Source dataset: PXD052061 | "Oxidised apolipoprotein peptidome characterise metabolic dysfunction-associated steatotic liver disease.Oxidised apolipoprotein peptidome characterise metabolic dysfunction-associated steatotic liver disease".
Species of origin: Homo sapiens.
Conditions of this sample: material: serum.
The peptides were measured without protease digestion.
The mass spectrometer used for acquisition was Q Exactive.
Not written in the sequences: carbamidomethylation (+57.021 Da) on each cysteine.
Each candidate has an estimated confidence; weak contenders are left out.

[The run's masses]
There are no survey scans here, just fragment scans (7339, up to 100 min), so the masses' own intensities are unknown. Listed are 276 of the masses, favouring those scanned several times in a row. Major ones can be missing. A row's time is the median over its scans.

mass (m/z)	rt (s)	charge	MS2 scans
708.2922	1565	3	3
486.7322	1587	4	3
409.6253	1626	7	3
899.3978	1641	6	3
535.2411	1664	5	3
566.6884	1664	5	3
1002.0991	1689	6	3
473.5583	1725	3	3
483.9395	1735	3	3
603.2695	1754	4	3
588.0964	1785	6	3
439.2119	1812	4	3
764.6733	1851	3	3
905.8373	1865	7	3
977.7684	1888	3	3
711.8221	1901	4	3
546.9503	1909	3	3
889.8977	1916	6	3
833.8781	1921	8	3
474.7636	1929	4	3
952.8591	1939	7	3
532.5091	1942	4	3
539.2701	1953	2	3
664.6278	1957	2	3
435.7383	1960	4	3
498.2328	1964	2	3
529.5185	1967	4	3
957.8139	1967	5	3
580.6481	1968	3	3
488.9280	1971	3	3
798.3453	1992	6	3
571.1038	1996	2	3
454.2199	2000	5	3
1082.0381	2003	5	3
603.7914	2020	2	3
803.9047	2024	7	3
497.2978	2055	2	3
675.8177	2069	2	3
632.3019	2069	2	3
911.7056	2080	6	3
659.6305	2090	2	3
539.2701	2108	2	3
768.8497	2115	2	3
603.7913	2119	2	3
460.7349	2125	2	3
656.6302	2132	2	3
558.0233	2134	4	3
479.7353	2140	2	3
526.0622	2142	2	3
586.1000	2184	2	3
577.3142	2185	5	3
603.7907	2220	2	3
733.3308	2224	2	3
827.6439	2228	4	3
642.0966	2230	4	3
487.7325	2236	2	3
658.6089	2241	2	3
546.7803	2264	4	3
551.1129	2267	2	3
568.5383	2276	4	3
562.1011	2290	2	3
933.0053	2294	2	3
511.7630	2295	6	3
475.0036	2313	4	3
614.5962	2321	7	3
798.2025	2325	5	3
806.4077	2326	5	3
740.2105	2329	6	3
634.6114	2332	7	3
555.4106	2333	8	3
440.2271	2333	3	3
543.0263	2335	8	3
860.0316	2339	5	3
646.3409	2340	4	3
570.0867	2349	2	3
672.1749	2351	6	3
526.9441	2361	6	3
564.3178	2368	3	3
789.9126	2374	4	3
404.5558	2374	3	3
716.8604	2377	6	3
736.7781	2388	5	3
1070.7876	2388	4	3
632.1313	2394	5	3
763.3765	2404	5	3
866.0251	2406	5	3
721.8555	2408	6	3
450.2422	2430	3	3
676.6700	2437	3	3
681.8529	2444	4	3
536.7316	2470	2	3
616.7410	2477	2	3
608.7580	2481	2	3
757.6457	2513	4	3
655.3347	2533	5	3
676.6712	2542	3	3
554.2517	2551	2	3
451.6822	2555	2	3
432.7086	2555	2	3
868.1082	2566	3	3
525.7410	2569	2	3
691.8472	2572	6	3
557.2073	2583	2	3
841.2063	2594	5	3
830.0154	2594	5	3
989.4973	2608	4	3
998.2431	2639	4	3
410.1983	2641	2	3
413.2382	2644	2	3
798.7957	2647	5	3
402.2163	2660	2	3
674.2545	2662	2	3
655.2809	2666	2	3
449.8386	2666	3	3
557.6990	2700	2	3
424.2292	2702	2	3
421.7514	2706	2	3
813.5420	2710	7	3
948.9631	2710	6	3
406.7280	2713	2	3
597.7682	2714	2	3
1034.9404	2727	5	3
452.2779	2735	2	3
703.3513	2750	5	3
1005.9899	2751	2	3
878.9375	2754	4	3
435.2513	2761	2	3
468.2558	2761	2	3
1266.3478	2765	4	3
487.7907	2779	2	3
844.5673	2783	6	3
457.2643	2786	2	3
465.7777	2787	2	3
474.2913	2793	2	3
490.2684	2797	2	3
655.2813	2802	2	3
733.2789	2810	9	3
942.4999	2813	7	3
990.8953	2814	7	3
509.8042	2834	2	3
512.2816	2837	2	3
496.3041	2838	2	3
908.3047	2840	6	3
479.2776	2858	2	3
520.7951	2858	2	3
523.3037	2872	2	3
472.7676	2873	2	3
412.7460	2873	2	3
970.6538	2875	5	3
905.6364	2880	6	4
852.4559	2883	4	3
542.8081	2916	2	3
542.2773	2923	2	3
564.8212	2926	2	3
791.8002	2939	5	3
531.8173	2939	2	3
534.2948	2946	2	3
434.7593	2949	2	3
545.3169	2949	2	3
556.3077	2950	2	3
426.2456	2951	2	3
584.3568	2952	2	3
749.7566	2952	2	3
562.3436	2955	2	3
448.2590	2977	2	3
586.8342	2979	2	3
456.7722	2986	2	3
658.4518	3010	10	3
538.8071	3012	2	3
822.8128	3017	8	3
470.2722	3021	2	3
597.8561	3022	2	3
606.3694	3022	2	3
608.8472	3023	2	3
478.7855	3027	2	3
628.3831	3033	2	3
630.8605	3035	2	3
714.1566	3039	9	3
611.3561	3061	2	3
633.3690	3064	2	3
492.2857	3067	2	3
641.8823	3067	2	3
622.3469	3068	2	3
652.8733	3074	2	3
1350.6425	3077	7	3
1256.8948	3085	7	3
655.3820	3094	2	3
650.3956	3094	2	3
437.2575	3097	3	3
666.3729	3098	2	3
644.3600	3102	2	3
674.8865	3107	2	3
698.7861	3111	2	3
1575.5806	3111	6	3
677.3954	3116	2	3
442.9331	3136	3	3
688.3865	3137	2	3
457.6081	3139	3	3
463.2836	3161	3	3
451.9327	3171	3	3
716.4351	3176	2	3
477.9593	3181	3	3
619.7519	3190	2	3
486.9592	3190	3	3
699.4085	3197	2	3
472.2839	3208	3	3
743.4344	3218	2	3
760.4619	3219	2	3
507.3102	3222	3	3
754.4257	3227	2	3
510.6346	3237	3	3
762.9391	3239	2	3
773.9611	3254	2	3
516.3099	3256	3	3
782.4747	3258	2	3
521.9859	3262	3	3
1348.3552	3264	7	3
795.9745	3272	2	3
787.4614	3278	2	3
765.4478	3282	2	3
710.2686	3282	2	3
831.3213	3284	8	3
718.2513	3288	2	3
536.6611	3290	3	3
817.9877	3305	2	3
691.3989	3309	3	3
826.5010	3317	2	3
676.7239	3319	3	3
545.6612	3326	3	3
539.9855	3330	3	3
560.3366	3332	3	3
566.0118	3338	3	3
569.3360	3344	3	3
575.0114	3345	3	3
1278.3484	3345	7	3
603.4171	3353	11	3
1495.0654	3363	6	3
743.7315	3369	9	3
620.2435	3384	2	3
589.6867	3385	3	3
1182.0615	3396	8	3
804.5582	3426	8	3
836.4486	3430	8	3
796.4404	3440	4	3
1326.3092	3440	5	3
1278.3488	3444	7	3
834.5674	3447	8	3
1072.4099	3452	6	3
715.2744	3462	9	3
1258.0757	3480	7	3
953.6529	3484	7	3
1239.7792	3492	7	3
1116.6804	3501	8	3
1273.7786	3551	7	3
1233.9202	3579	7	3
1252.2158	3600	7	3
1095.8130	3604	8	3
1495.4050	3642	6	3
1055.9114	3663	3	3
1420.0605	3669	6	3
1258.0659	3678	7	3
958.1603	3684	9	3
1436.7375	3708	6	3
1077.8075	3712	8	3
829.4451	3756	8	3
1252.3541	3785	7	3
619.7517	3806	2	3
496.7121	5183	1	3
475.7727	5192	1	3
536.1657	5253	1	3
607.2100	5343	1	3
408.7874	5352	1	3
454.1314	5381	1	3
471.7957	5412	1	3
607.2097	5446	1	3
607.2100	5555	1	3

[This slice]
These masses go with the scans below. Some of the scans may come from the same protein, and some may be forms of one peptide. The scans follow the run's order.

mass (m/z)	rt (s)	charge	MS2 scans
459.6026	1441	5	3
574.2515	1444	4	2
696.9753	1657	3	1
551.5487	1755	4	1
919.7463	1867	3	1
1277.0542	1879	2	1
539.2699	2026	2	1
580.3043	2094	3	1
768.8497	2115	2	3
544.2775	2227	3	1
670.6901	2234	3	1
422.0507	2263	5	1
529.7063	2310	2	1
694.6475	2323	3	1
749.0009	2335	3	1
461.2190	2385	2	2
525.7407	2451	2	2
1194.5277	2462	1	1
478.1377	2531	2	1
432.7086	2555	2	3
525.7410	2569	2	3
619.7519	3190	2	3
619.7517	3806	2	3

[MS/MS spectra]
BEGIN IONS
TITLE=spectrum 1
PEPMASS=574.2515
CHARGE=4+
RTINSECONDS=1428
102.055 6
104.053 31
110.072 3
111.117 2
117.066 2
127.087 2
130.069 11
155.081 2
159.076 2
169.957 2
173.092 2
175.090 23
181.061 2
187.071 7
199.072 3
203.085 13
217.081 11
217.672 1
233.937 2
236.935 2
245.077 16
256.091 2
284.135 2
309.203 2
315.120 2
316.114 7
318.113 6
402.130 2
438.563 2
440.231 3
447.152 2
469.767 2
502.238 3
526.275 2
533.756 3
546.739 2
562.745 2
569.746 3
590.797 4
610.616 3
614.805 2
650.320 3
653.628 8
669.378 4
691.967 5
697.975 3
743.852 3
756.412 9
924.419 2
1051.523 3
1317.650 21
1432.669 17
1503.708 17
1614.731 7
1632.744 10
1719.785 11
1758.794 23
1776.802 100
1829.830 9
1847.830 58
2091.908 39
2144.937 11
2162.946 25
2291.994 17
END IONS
Best match: MADEAGSEADHEGTHSTKRGHA, probability 99%
Protein: Fibrinogen alpha chain (FGA, P02671)
Identified fragments:
- 102.055: imm(E)
- 104.053: imm(M)
- 110.072: imm(H)
- 159.076: internal GT
- 175.090: a2
- 187.071: internal AD
- 199.072: internal SE-H2O
- 203.085: b2
- 217.081: internal SE
- 245.077: internal DE
- 284.135: y3
- 316.114: internal ADE
- 318.113: b3
- 440.231: y4
- 447.152: b4
- 526.275: y10^2+
- 569.746: parent-H2O^4+
- 590.797: y11^2+
- 650.320: y12-H2O^2+
- 669.378: y6
- 697.975: y20^3+
- 743.852: y14-NH3^2+
- 756.412: y7
- 924.419: y18^2+
- 1051.523: y10
- 1317.650: y12
- 1432.669: y13
- 1503.708: y14
- 1614.731: y15-H2O
- 1632.744: y15
- 1719.785: y16
- 1758.794: y17-H2O
- 1776.802: y17
- 1829.830: y18-H2O
- 1847.830: y18
- 2091.908: y20
- 2144.937: y21-H2O
- 2162.946: y21

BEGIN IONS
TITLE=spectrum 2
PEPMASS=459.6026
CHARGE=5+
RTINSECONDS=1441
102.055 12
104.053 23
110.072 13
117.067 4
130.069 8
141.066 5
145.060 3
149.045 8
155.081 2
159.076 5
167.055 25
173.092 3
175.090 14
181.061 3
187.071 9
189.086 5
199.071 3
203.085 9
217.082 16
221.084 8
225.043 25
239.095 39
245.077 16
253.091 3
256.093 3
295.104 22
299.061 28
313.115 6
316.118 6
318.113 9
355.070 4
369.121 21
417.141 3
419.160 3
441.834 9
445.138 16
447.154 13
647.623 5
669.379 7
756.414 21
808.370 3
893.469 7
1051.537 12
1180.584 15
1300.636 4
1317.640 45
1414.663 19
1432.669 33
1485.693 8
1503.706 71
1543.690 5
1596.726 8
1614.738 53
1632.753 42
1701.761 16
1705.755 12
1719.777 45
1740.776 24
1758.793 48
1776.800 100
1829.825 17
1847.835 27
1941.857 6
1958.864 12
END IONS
Same neutral mass as scan 1, at another charge and at about the same time. Recurring here: scan 1's y10, y12, y13, y14, y15, y16, y17 and y18.
Best match: MADEAGSEADHEGTHSTKRGHA, probability 99%
Protein: Fibrinogen alpha chain (FGA, P02671)
Identified fragments:
- 102.055: imm(E)
- 104.053: imm(M)
- 110.072: imm(H)
- 117.067: internal GS-CO
- 141.066: internal GT-H2O
- 145.060: internal GS
- 159.076: internal GT
- 175.090: a2
- 187.071: internal AD
- 189.086: internal ST
- 199.071: internal SE-H2O
- 203.085: b2
- 217.082: internal SE
- 245.077: internal DE
- 253.091: internal DH
- 318.113: b3
- 419.160: a4
- 447.154: b4
- 669.379: y6
- 756.414: y7
- 808.370: y15-NH3^2+
- 893.469: y8
- 1051.537: y10
- 1180.584: y11
- 1317.640: y12
- 1414.663: y13-H2O
- 1432.669: y13
- 1485.693: y14-H2O
- 1503.706: y14
- 1614.738: y15-H2O
- 1632.753: y15
- 1701.761: y16-H2O
- 1719.777: y16
- 1758.793: y17-H2O
- 1776.800: y17
- 1829.825: y18-H2O
- 1847.835: y18
- 1958.864: y19-H2O

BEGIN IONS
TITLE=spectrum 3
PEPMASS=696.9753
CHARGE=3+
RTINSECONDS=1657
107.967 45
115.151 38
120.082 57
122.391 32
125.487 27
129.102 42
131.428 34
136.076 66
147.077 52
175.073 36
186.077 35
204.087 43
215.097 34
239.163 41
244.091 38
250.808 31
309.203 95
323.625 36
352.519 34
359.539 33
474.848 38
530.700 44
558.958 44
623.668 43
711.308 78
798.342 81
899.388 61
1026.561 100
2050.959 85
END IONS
Best match: SSSYSKQFTSSTSYNRGDS, probability 60%
Protein: Fibrinogen alpha chain (FGA, P02671), if the peptide is right
Identified fragments:
- 120.082: imm(F)
- 136.076: imm(Y)
- 147.077: a2
- 175.073: b2
- 244.091: b3-H2O
- 711.308: y6
- 798.342: y7
- 899.388: y8

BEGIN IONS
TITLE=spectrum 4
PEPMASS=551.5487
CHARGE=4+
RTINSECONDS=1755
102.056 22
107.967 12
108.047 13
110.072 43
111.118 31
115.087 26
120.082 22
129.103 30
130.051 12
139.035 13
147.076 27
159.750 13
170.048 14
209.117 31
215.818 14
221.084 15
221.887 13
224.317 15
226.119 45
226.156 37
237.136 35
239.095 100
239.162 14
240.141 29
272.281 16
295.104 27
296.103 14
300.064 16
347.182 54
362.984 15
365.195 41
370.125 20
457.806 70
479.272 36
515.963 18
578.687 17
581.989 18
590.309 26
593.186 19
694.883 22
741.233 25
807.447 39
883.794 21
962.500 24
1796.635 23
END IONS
Best match: HVQPQPQPKPQVQLHVQSQ, probability 90%
Protein: Zyxin (ZYX, Q15942)
Identified fragments:
- 110.072: imm(H)
- 130.051: y1-NH3
- 147.076: y1
- 237.136: b2
- 347.182: b3-H2O
- 365.195: b3
- 590.309: b5
- 694.883: y12^2+
- 807.447: y14^2+

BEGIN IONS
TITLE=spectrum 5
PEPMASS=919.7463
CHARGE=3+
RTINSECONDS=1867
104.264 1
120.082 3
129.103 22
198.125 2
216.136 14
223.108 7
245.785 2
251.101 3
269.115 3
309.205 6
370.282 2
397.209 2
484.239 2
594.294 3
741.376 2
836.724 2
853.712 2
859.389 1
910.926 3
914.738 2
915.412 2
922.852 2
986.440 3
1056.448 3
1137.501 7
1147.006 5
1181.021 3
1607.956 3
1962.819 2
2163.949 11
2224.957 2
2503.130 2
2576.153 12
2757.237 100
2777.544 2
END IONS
Best match: SYSKQFTSSTSYNRGDSTFESKSY, probability 90%
Protein: Fibrinogen alpha chain (FGA, P02671)
Identified fragments:
- 120.082: imm(F)
- 223.108: a2
- 251.101: b2
- 269.115: y2
- 397.209: y3
- 484.239: y4
- 594.294: b5
- 1137.501: b20^2+
- 1181.021: b21^2+
- 2163.949: y19
- 2576.153: b23
- 2757.237: parent

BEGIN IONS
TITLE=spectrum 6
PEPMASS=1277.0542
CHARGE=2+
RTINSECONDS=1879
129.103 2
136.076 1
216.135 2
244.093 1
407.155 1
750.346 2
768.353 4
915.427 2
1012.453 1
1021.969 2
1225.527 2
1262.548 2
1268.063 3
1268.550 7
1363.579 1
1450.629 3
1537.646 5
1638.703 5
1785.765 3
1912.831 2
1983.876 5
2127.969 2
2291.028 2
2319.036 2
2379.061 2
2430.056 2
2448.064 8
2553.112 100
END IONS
Best match: SSSYSKQFTSSTSYNRGDSTFES, probability 90%
Protein: Fibrinogen alpha chain (FGA, P02671)
Identified fragments:
- 136.076: imm(Y)
- 244.093: b3-H2O
- 407.155: b4-H2O
- 750.346: b7-H2O
- 768.353: b7
- 915.427: b8
- 1012.453: y18-H2O^2+
- 1262.548: y11
- 1268.063: parent-H2O^2+
- 1268.550: parent-NH3^2+
- 1363.579: y12
- 1450.629: y13
- 1537.646: y14
- 1638.703: y15
- 1785.765: y16
- 1983.876: b18
- 2291.028: a21
- 2319.036: b21
- 2379.061: y21
- 2430.056: b22-H2O
- 2448.064: b22
- 2553.112: parent

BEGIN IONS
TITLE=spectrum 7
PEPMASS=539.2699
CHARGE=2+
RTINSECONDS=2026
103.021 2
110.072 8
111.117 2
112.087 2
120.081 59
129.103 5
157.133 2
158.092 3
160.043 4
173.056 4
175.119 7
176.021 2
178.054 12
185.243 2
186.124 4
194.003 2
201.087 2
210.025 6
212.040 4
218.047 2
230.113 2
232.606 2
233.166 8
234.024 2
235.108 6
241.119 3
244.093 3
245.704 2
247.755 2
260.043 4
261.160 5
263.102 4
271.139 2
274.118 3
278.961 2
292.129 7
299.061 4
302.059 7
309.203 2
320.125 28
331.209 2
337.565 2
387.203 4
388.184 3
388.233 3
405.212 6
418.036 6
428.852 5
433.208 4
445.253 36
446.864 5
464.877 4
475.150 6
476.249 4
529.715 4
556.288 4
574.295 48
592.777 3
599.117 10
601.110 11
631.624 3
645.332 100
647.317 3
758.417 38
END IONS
Best match: GDFLAEGGGVR, probability 98%
Protein: Fibrinogen alpha chain (FGA, P02671)
Identified fragments:
- 112.087: imm(R-NH3)
- 120.081: imm(F)
- 158.092: y1-NH3
- 173.056: b2
- 175.119: y1
- 201.087: internal AE
- 233.166: internal FL-CO
- 235.108: internal DF-CO
- 244.093: internal EGG
- 261.160: internal FL
- 263.102: internal DF
- 271.139: internal GGGV
- 292.129: a3
- 320.125: b3
- 331.209: y3
- 388.233: y4
- 405.212: a4
- 433.208: b4
- 445.253: y5
- 556.288: y6-H2O
- 574.295: y6
- 645.332: y7
- 758.417: y8

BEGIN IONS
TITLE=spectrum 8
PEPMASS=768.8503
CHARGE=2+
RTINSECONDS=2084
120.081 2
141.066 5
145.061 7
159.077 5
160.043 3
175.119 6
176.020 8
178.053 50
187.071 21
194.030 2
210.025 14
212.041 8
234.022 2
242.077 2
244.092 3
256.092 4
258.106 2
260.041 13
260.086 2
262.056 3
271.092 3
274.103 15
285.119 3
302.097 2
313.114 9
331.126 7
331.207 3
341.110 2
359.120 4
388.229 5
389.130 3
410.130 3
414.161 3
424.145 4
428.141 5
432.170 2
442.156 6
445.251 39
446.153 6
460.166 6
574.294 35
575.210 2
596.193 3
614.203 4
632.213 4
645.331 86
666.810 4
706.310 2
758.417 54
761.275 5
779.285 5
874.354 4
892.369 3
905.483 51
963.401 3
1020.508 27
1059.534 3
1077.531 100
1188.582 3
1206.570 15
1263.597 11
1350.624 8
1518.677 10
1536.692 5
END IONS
Relative to scan 7, the neutral mass is about 459.16 Da heavier. Recurring here: that scan's y1, y3, y4, y5, y6, y7 and y8. Shifted by that mass: that scan's b2 to 632.213 (b7 here), b3 to 779.285 (b8 here), b4 to 892.369 (b9 here).
Best match: ADSGEGDFLAEGGGVR, probability 99%
Protein: Fibrinogen alpha chain (FGA, P02671)
Identified fragments:
- 120.081: imm(F)
- 145.061: internal SG
- 159.077: a2
- 175.119: y1
- 187.071: b2
- 242.077: internal DSG-H2O
- 244.092: internal GEG
- 256.092: b3-H2O
- 258.106: internal AEG
- 260.086: internal DSG
- 274.103: b3
- 302.097: internal EGD
- 313.114: b4-H2O
- 331.126: b4
- 331.207: y3
- 359.120: internal GEGD
- 388.229: y4
- 389.130: internal DSGE
- 432.170: a5
- 442.156: b5-H2O
- 445.251: y5
- 460.166: b5
- 574.294: y6
- 614.203: b7-H2O
- 632.213: b7
- 645.331: y7
- 666.810: y14-H2O^2+
- 758.417: y8
- 761.275: b8-H2O
- 779.285: b8
- 874.354: b9-H2O
- 892.369: b9
- 905.483: y9
- 963.401: b10
- 1020.508: y10
- 1059.534: y11-H2O
- 1077.531: y11
- 1206.570: y12
- 1263.597: y13
- 1350.624: y14
- 1536.692: parent

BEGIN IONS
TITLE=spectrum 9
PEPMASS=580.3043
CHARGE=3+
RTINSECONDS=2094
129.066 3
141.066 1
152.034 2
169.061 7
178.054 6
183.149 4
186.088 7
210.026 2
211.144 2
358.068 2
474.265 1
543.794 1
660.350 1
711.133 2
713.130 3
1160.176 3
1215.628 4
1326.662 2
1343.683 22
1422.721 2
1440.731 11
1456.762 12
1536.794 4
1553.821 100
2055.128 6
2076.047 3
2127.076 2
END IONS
Best match: GQPLQERAQAWGERL, probability 99%
Protein: Apolipoprotein E (APOE, P02649)
Identified fragments:
- 169.061: b2-NH3
- 183.149: internal PL-CO
- 186.088: b2
- 211.144: internal PL
- 474.265: y4
- 543.794: y9^2+
- 660.350: y5
- 1215.628: y10
- 1326.662: y11-NH3
- 1343.683: y11
- 1456.762: y12
- 1536.794: y13-NH3
- 1553.821: y13

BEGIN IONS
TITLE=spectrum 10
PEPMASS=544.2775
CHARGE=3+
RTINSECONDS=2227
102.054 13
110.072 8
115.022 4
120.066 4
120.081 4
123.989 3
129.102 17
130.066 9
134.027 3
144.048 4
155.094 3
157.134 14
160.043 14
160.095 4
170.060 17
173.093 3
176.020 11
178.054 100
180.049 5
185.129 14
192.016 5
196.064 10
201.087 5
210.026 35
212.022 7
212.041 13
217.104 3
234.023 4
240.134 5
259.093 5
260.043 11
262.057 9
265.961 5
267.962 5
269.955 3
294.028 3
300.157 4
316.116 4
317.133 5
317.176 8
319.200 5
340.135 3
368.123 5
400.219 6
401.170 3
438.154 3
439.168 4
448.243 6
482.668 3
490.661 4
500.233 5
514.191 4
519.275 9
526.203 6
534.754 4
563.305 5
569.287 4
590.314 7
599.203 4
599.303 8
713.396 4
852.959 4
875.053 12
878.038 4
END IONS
Best match: ALVEGEIAEEAAEKAT, probability 90%
Protein: Caveolae-associated protein 2 (CAVIN2, O95810)
Identified fragments:
- 102.054: y1-H2O
- 120.066: y1
- 157.134: a2
- 173.093: y2-H2O
- 185.129: b2
- 319.200: y3
- 448.243: y4
- 519.275: y5
- 590.314: y6
- 599.303: b6

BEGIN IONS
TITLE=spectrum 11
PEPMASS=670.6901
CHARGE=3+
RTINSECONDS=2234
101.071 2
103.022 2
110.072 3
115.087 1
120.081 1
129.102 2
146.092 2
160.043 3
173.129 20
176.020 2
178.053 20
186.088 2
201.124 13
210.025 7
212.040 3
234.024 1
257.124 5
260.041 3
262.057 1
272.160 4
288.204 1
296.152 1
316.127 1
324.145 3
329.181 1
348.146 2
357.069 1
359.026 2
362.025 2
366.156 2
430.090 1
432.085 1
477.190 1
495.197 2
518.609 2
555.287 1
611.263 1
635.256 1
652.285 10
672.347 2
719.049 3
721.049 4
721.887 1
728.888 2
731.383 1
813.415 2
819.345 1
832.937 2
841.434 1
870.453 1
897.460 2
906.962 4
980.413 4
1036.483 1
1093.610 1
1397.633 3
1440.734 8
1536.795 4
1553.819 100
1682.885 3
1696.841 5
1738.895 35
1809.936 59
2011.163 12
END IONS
Best match: SLAGQPLQERAQAWGERL, probability 99%
Protein: Apolipoprotein E (APOE, P02649)
Identified fragments:
- 101.071: imm(Q)
- 173.129: a2
- 186.088: internal GQ
- 201.124: b2
- 257.124: internal AGQ
- 272.160: b3
- 288.204: y2
- 329.181: b4
- 672.347: y11^2+
- 728.888: y12^2+
- 731.383: y6
- 832.937: y14-NH3^2+
- 841.434: y14^2+
- 1536.795: b14
- 1553.819: y13
- 1738.895: y15
- 1809.936: y16

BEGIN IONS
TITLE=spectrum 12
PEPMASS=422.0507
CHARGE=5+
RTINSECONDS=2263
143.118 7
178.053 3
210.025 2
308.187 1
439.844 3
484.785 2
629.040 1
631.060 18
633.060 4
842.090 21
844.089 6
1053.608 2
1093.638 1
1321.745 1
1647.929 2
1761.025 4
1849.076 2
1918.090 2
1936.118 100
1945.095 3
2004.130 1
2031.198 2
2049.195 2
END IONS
Best match: GLSAIRERLGPLVEQGRVR, probability 90%
Protein: Apolipoprotein E (APOE, P02649)
Identified fragments:
- 143.118: a2
- 308.187: y5^2+
- 1053.608: b10
- 1647.929: y14-NH3
- 1761.025: y15-NH3
- 1849.076: y16
- 1918.090: y17-H2O
- 1936.118: y17
- 2031.198: y18-H2O
- 2049.195: y18

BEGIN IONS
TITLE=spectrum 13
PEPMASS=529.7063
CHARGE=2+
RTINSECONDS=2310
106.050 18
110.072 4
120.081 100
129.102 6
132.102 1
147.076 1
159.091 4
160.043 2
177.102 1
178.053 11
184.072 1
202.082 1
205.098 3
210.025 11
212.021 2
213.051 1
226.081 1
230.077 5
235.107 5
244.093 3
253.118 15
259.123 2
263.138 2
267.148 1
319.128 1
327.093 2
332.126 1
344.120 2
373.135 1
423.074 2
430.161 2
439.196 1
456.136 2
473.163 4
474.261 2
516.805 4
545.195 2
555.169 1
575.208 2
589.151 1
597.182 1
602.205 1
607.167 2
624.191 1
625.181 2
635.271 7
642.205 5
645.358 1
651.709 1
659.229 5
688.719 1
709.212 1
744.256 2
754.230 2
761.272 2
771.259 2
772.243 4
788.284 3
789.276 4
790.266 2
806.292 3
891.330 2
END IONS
Best match: NDNEEGFFS, probability 98%
Protein: Fibrinogen beta chain (FGB, P02675)
Identified fragments:
- 106.050: y1
- 120.081: imm(F)
- 177.102: internal GF-CO
- 202.082: a2
- 205.098: internal GF
- 213.051: b2-NH3
- 226.081: internal NE-H2O
- 230.077: b2
- 235.107: y2-H2O
- 244.093: internal NE
- 253.118: y2
- 327.093: b3-NH3
- 344.120: b3
- 373.135: internal NEE
- 439.196: y4-H2O
- 456.136: b4-NH3
- 473.163: b4
- 602.205: b5
- 642.205: b6-NH3
- 659.229: b6
- 788.284: b7-H2O
- 789.276: b7-NH3
- 806.292: b7

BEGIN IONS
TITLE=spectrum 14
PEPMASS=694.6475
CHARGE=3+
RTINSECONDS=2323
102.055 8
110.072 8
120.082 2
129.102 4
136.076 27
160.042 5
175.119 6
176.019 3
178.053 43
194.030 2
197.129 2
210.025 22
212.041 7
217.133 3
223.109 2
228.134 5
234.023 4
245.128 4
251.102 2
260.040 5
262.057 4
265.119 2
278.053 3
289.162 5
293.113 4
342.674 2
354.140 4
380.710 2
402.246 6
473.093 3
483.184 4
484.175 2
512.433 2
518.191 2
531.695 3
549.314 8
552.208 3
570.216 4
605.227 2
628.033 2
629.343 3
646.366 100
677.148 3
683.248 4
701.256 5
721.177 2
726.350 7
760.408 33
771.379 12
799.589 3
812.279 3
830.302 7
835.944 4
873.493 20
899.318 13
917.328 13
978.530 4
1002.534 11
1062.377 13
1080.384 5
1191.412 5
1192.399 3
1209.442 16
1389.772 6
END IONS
Best match: ESHESMESYELNPFINR, probability 99%
Protein: Matrix Gla protein (MGP, P08493)
Identified fragments:
- 102.055: a1
- 110.072: imm(H)
- 120.082: imm(F)
- 136.076: imm(Y)
- 175.119: y1
- 217.133: internal PF-CO
- 223.109: internal SY-CO
- 228.134: internal LN
- 245.128: internal PF
- 251.102: internal SY
- 265.119: internal YE-CO
- 289.162: y2
- 293.113: internal YE
- 354.140: b3
- 380.710: y6^2+
- 402.246: y3
- 483.184: b4
- 531.695: b9-H2O^2+
- 549.314: y4
- 552.208: b5-H2O
- 570.216: b5
- 605.227: b10^2+
- 629.343: y5-NH3
- 646.366: y5
- 683.248: b6-H2O
- 701.256: b6
- 760.408: y6
- 830.302: b7
- 873.493: y7
- 899.318: b8-H2O
- 917.328: b8
- 1002.534: y8
- 1062.377: b9-H2O
- 1080.384: b9
- 1209.442: b10

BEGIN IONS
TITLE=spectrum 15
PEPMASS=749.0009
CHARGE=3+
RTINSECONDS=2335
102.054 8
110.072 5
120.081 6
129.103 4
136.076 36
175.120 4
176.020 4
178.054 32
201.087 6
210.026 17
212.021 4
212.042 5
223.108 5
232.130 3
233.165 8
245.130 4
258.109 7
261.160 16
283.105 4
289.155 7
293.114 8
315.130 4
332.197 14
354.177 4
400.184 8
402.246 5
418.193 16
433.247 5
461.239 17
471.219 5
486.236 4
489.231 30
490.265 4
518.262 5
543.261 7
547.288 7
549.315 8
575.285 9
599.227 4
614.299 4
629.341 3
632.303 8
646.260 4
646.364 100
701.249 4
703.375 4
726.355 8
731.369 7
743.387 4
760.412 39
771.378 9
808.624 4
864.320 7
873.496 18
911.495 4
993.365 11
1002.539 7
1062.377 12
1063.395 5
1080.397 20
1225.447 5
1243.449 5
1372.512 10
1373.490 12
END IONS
Compared with scan 14, this peptide measures about 163.06 Da heavier. Shared peaks include that scan's y1, y3, y4, y5, y6, y7 and y8. Moved by the same mass: scan 14's b6 to 864.320 (b7 here), b7 to 993.365 (b8 here), b8 to 1080.397 (b9 here), b9 to 1243.449 (b10 here), b10 to 1372.512 (b11 here).
Best match: YESHESMESYELNPFINR, probability 99%
Protein: Matrix Gla protein (MGP, P08493)
Identified fragments:
- 102.054: imm(E)
- 110.072: imm(H)
- 120.081: imm(F)
- 136.076: imm(Y)
- 175.120: y1
- 233.165: internal FI-CO
- 245.130: internal PF
- 261.160: internal FI
- 293.114: b2
- 402.246: y3
- 549.315: y4
- 629.341: y5-NH3
- 646.364: y5
- 743.387: y6-NH3
- 760.412: y6
- 864.320: b7
- 873.496: y7
- 993.365: b8
- 1002.539: y8
- 1062.377: b9-H2O
- 1080.397: b9
- 1225.447: b10-H2O
- 1243.449: b10
- 1372.512: b11

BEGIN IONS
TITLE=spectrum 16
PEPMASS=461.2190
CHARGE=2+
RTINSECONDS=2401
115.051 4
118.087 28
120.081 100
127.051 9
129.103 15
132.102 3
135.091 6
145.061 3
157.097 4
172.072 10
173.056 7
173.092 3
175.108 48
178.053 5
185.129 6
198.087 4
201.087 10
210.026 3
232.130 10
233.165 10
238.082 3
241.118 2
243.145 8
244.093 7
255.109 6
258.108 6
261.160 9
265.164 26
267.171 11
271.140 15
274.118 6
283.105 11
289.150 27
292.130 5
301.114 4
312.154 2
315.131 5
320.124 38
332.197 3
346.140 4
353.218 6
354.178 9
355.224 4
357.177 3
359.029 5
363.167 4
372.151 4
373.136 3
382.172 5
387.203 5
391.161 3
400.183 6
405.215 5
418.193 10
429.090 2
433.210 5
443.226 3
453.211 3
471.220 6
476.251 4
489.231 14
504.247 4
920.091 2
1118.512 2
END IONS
Relative to scan 7, this peptide measures about 156.10 Da lighter. Recurring here: that scan's b2, b3 and b4. Shifted by that mass: scan 7's y3 to 175.108 (y2 here), y4 to 232.130 (y3 here), y5 to 289.150 (y4 here), y6 to 418.193 (y5 here), y7 to 489.231 (y6 here).
Best match: GDFLAEGGGV, probability 99%
Protein: Fibrinogen alpha chain (FGA, P02671)
Identified fragments:
- 115.051: internal GG
- 118.087: y1
- 120.081: imm(F)
- 145.061: a2
- 157.097: y2-H2O
- 172.072: internal GGG
- 173.056: b2
- 173.092: internal AE-CO
- 175.108: y2
- 185.129: internal LA
- 201.087: internal AE
- 232.130: y3
- 233.165: internal FL-CO
- 244.093: internal EGG
- 258.108: internal AEG
- 261.160: internal FL
- 271.140: y4-H2O
- 289.150: y4
- 292.130: a3
- 301.114: internal EGGG
- 315.131: internal AEGG
- 320.124: b3
- 332.197: internal FLA
- 400.183: y5-H2O
- 405.215: a4
- 418.193: y5
- 433.210: b4
- 471.220: y6-H2O
- 476.251: a5
- 489.231: y6
- 504.247: b5

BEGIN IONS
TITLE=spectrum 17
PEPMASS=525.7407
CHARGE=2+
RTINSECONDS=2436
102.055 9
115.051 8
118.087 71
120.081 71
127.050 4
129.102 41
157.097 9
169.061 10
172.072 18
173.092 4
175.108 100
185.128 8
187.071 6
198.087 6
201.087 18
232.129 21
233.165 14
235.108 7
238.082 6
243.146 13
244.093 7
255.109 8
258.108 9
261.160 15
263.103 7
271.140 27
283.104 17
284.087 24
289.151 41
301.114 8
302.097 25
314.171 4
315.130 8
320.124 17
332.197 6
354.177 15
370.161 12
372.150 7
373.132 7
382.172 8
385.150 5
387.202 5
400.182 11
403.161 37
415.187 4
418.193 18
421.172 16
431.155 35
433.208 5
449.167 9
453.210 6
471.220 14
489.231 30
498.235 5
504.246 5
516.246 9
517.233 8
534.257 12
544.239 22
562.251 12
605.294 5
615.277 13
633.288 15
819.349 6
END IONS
Compared with scan 16, this peptide measures about 129.04 Da heavier. Shared peaks include that scan's y1, y2, y3, y4, y5 and y6. Shifted by that mass: scan 16's b2 to 302.097 (b3 here), b3 to 449.167 (b4 here), b4 to 562.251 (b5 here), b5 to 633.288 (b6 here).
Best match: EGDFLAEGGGV, probability 99%
Protein: Fibrinogen alpha chain (FGA, P02671)
Identified fragments:
- 102.055: a1
- 115.051: internal GG
- 118.087: y1
- 120.081: imm(F)
- 157.097: y2-H2O
- 169.061: b2-H2O
- 172.072: internal GGG
- 173.092: internal AE-CO
- 175.108: y2
- 185.128: internal LA
- 187.071: b2
- 201.087: internal AE
- 232.129: y3
- 233.165: internal FL-CO
- 235.108: internal DF-CO
- 244.093: internal EGG
- 258.108: internal AEG
- 261.160: internal FL
- 263.103: internal DF
- 271.140: y4-H2O
- 284.087: b3-H2O
- 289.151: y4
- 301.114: internal EGGG
- 302.097: b3
- 314.171: internal LAE
- 315.130: internal AEGG
- 320.124: internal GDF
- 332.197: internal FLA
- 400.182: y5-H2O
- 418.193: y5
- 421.172: a4
- 431.155: b4-H2O
- 433.208: internal GDFL
- 449.167: b4
- 471.220: y6-H2O
- 489.231: y6
- 517.233: parent-NH3^2+
- 534.257: a5
- 544.239: b5-H2O
- 562.251: b5
- 605.294: a6
- 615.277: b6-H2O
- 633.288: b6
- 819.349: b8

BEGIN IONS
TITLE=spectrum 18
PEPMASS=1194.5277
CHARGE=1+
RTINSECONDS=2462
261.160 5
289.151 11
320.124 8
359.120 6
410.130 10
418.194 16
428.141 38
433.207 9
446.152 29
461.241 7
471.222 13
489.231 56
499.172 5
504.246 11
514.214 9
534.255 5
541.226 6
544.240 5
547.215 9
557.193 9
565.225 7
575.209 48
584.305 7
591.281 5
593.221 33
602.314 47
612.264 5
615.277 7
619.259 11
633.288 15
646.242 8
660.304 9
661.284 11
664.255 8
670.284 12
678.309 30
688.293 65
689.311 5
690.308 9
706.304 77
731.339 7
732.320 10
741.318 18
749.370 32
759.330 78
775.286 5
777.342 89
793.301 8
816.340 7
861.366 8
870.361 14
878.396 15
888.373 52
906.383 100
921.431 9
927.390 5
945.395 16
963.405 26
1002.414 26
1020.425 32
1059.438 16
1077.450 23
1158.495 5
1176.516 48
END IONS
Relative to scan 17, the neutral mass is about 144.05 Da heavier. Shared peaks include that scan's y4, y5 and y6. Moved by the same mass: that scan's b3 to 446.152 (b5 here), b4 to 593.221 (b6 here), b5 to 706.304 (b7 here), b6 to 777.342 (b8 here), b8 to 963.405 (b10 here).
Best match: SGEGDFLAEGGGV, probability 99%
Protein: Fibrinogen alpha chain (FGA, P02671)
Identified fragments:
- 261.160: internal FL
- 289.151: y4
- 320.124: internal GDF
- 359.120: internal GEGD
- 418.194: y5
- 433.207: internal GDFL
- 446.152: b5
- 461.241: internal FLAE
- 471.222: y6-H2O
- 489.231: y6
- 565.225: a6
- 575.209: b6-H2O
- 584.305: y7-H2O
- 593.221: b6
- 602.314: y7
- 678.309: a7
- 688.293: b7-H2O
- 706.304: b7
- 759.330: b8-H2O
- 777.342: b8
- 888.373: b9-H2O
- 906.383: b9
- 921.431: y10
- 945.395: b10-H2O
- 963.405: b10
- 1002.414: b11-H2O
- 1020.425: b11
- 1059.438: b12-H2O
- 1077.450: b12
- 1176.516: parent-H2O

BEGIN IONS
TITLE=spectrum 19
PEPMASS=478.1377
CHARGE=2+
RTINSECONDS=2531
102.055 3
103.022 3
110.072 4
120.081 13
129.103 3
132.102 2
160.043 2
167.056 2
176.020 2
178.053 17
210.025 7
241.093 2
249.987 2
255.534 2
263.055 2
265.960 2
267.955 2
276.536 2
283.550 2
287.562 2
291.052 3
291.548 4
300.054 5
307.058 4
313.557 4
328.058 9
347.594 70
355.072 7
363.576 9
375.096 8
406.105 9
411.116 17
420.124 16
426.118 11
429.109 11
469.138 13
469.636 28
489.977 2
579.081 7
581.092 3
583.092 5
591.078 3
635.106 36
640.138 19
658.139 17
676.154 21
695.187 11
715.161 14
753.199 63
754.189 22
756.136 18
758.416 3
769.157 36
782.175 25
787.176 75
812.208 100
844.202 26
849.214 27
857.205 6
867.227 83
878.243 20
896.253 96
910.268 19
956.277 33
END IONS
Best match: none found

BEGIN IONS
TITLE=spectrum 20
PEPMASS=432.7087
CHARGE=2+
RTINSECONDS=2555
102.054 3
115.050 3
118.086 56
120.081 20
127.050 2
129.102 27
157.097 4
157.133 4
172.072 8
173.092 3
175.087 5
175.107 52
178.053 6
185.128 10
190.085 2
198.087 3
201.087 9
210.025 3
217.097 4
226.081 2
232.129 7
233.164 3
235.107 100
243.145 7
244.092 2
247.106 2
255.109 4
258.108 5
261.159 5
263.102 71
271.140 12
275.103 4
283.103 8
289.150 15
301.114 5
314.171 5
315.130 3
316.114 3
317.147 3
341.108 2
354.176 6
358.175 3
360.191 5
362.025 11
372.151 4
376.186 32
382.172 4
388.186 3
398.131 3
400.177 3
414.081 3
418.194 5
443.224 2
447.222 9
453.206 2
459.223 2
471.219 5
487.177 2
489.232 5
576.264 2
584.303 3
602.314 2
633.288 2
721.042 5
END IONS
Against scan 16, the neutral mass is about 57.02 Da lighter. Recurring here: scan 16's y1, y2, y3, y4, y5 and y6. Moved by the same mass: that scan's b3 to 263.102 (b2 here), b4 to 376.186 (b3 here), b5 to 447.222 (b4 here).
Best match: DFLAEGGGV, probability 98%
Protein: Fibrinogen alpha chain (FGA, P02671)
Identified fragments:
- 102.054: imm(E)
- 115.050: internal GG
- 118.086: y1
- 120.081: imm(F)
- 157.097: y2-H2O
- 157.133: internal LA-CO
- 172.072: internal GGG
- 173.092: internal AE-CO
- 175.107: y2
- 185.128: internal LA
- 201.087: internal AE
- 226.081: internal EGG-H2O
- 232.129: y3
- 233.164: internal FL-CO
- 235.107: a2
- 244.092: internal EGG
- 258.108: internal AEG
- 261.159: internal FL
- 263.102: b2
- 271.140: y4-H2O
- 289.150: y4
- 301.114: internal EGGG
- 314.171: internal LAE
- 315.130: internal AEGG
- 358.175: b3-H2O
- 376.186: b3
- 418.194: y5
- 447.222: b4
- 471.219: y6-H2O
- 489.232: y6
- 576.264: b5
- 584.303: y7-H2O
- 602.314: y7
- 633.288: b6

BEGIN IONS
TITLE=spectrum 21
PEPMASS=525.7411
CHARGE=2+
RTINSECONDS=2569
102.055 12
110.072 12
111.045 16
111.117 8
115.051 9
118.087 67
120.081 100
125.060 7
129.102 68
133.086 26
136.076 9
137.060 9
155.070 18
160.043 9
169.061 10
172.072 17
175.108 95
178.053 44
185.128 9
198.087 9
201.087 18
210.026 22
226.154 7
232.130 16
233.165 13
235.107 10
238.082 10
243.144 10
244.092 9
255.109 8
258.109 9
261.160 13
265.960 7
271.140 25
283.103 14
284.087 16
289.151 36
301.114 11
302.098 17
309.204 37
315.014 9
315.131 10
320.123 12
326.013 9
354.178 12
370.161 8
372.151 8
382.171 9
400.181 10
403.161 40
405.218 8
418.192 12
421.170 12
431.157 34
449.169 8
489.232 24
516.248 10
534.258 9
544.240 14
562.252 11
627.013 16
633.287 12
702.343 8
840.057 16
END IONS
Same precursor as scan 17, but 2 min later. Shared peaks include scan 17's b5, b6, y1, y2, y3, y4, y5 and y6.
Best match: EGDFLAEGGGV, probability 99%
Protein: Fibrinogen alpha chain (FGA, P02671)
Identified fragments:
- 102.055: a1
- 115.051: internal GG
- 118.087: y1
- 120.081: imm(F)
- 169.061: b2-H2O
- 172.072: internal GGG
- 175.108: y2
- 185.128: internal LA
- 201.087: internal AE
- 232.130: y3
- 233.165: internal FL-CO
- 244.092: internal EGG
- 258.109: internal AEG
- 261.160: internal FL
- 271.140: y4-H2O
- 284.087: b3-H2O
- 289.151: y4
- 301.114: internal EGGG
- 302.098: b3
- 315.131: internal AEGG
- 320.123: internal GDF
- 400.181: y5-H2O
- 418.192: y5
- 421.170: a4
- 431.157: b4-H2O
- 449.169: b4
- 489.232: y6
- 534.258: a5
- 544.240: b5-H2O
- 562.252: b5
- 633.287: b6

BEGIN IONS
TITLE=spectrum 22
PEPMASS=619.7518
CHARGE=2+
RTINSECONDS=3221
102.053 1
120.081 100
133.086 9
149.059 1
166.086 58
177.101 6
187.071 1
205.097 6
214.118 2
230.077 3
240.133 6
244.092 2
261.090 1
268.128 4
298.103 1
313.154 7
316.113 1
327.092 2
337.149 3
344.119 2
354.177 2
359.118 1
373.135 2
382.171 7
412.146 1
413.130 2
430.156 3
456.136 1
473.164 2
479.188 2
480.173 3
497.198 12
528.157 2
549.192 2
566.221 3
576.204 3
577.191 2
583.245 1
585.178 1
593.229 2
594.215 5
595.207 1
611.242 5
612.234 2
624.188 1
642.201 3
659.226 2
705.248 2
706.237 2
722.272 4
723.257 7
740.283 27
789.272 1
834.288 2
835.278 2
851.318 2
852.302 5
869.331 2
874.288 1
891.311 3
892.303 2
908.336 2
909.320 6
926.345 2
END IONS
Best match: (pyro)-QGVNDNEEGFF, probability 99%
Protein: Fibrinogen beta chain (FGB, P02675)
Identified fragments:
- 120.081: imm(F)
- 166.086: y1
- 177.101: internal GF-CO
- 187.071: internal EG
- 205.097: internal GF
- 214.118: internal VN
- 230.077: internal ND
- 240.133: a3
- 244.092: internal NE
- 268.128: b3
- 298.103: internal EEG-H2O
- 313.154: y2
- 316.113: internal EEG
- 344.119: internal NDN
- 354.177: a4
- 359.118: internal DNE
- 373.135: internal NEE
- 382.171: b4
- 430.156: internal NEEG
- 473.164: internal NDNE
- 479.188: b5-H2O
- 480.173: b5-NH3
- 497.198: b5
- 583.245: a6
- 593.229: b6-H2O
- 594.215: b6-NH3
- 611.242: b6
- 722.272: b7-H2O
- 723.257: b7-NH3
- 740.283: b7
- 851.318: b8-H2O
- 852.302: b8-NH3
- 869.331: b8
- 908.336: b9-H2O
- 909.320: b9-NH3
- 926.345: b9

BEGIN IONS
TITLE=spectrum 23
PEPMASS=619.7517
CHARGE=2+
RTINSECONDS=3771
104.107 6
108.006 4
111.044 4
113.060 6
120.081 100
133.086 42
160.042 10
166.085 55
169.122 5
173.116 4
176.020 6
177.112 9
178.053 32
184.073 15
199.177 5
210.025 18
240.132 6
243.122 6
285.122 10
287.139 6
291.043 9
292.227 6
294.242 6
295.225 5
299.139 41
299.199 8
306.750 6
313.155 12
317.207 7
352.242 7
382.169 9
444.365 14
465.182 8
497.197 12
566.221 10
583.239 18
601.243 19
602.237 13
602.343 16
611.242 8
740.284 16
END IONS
Same precursor as scan 22, but 9 min later. The peaks in common include scan 22's b4, b5, b6, b7, y1 and y2.
Best match: (pyro)-QGVNDNEEGFF, probability 95%
Protein: Fibrinogen beta chain (FGB, P02675)
Identified fragments:
- 120.081: imm(F)
- 166.085: y1
- 240.132: a3
- 313.155: y2
- 382.169: b4
- 497.197: b5
- 611.242: b6
- 740.284: b7

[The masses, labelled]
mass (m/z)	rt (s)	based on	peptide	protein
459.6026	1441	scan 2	MADEAGSEADHEGTHSTKRGHA	FGA
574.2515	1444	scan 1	MADEAGSEADHEGTHSTKRGHA	FGA
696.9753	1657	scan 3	SSSYSKQFTSSTSYNRGDS (uncertain)	FGA, if the peptide is right
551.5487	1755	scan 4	HVQPQPQPKPQVQLHVQSQ	ZYX
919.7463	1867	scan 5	SYSKQFTSSTSYNRGDSTFESKSY	FGA
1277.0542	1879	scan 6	SSSYSKQFTSSTSYNRGDSTFES	FGA
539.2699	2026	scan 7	GDFLAEGGGVR	FGA
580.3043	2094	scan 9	GQPLQERAQAWGERL	APOE
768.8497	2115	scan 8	ADSGEGDFLAEGGGVR	FGA
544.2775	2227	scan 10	ALVEGEIAEEAAEKAT	CAVIN2
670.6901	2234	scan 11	SLAGQPLQERAQAWGERL	APOE
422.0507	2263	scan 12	GLSAIRERLGPLVEQGRVR	APOE
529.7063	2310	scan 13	NDNEEGFFS	FGB
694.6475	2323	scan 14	ESHESMESYELNPFINR	MGP
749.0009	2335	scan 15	YESHESMESYELNPFINR	MGP
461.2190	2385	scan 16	GDFLAEGGGV	FGA
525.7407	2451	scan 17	EGDFLAEGGGV	FGA
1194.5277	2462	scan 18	SGEGDFLAEGGGV	FGA
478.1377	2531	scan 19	no label	-
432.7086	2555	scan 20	DFLAEGGGV	FGA
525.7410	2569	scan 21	EGDFLAEGGGV	FGA
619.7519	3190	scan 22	(pyro)-QGVNDNEEGFF	FGB
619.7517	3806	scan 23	(pyro)-QGVNDNEEGFF	FGB

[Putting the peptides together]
- Scans 1, 2, 5, 6, 7, 8, 16, 17, 18, 20 and 21: 9 peptides of Fibrinogen alpha chain (FGA, P02671). These scans cover residues 20-35, 576-601 and 603-624 of its 866 residues. Scan 3 may belong here too.
- Scans 9, 11 and 12: 3 peptides of Apolipoprotein E (APOE, P02649). These scans cover residues 191-209 and 215-232 of its 317 residues.
- Scans 13, 22 and 23: 2 peptides of Fibrinogen beta chain (FGB, P02675). These scans cover residues 31-42 of its 491 residues.
- Scans 14 and 15: 2 peptides of Matrix Gla protein (MGP, P08493). These scans cover residues 20-37 of its 103 residues.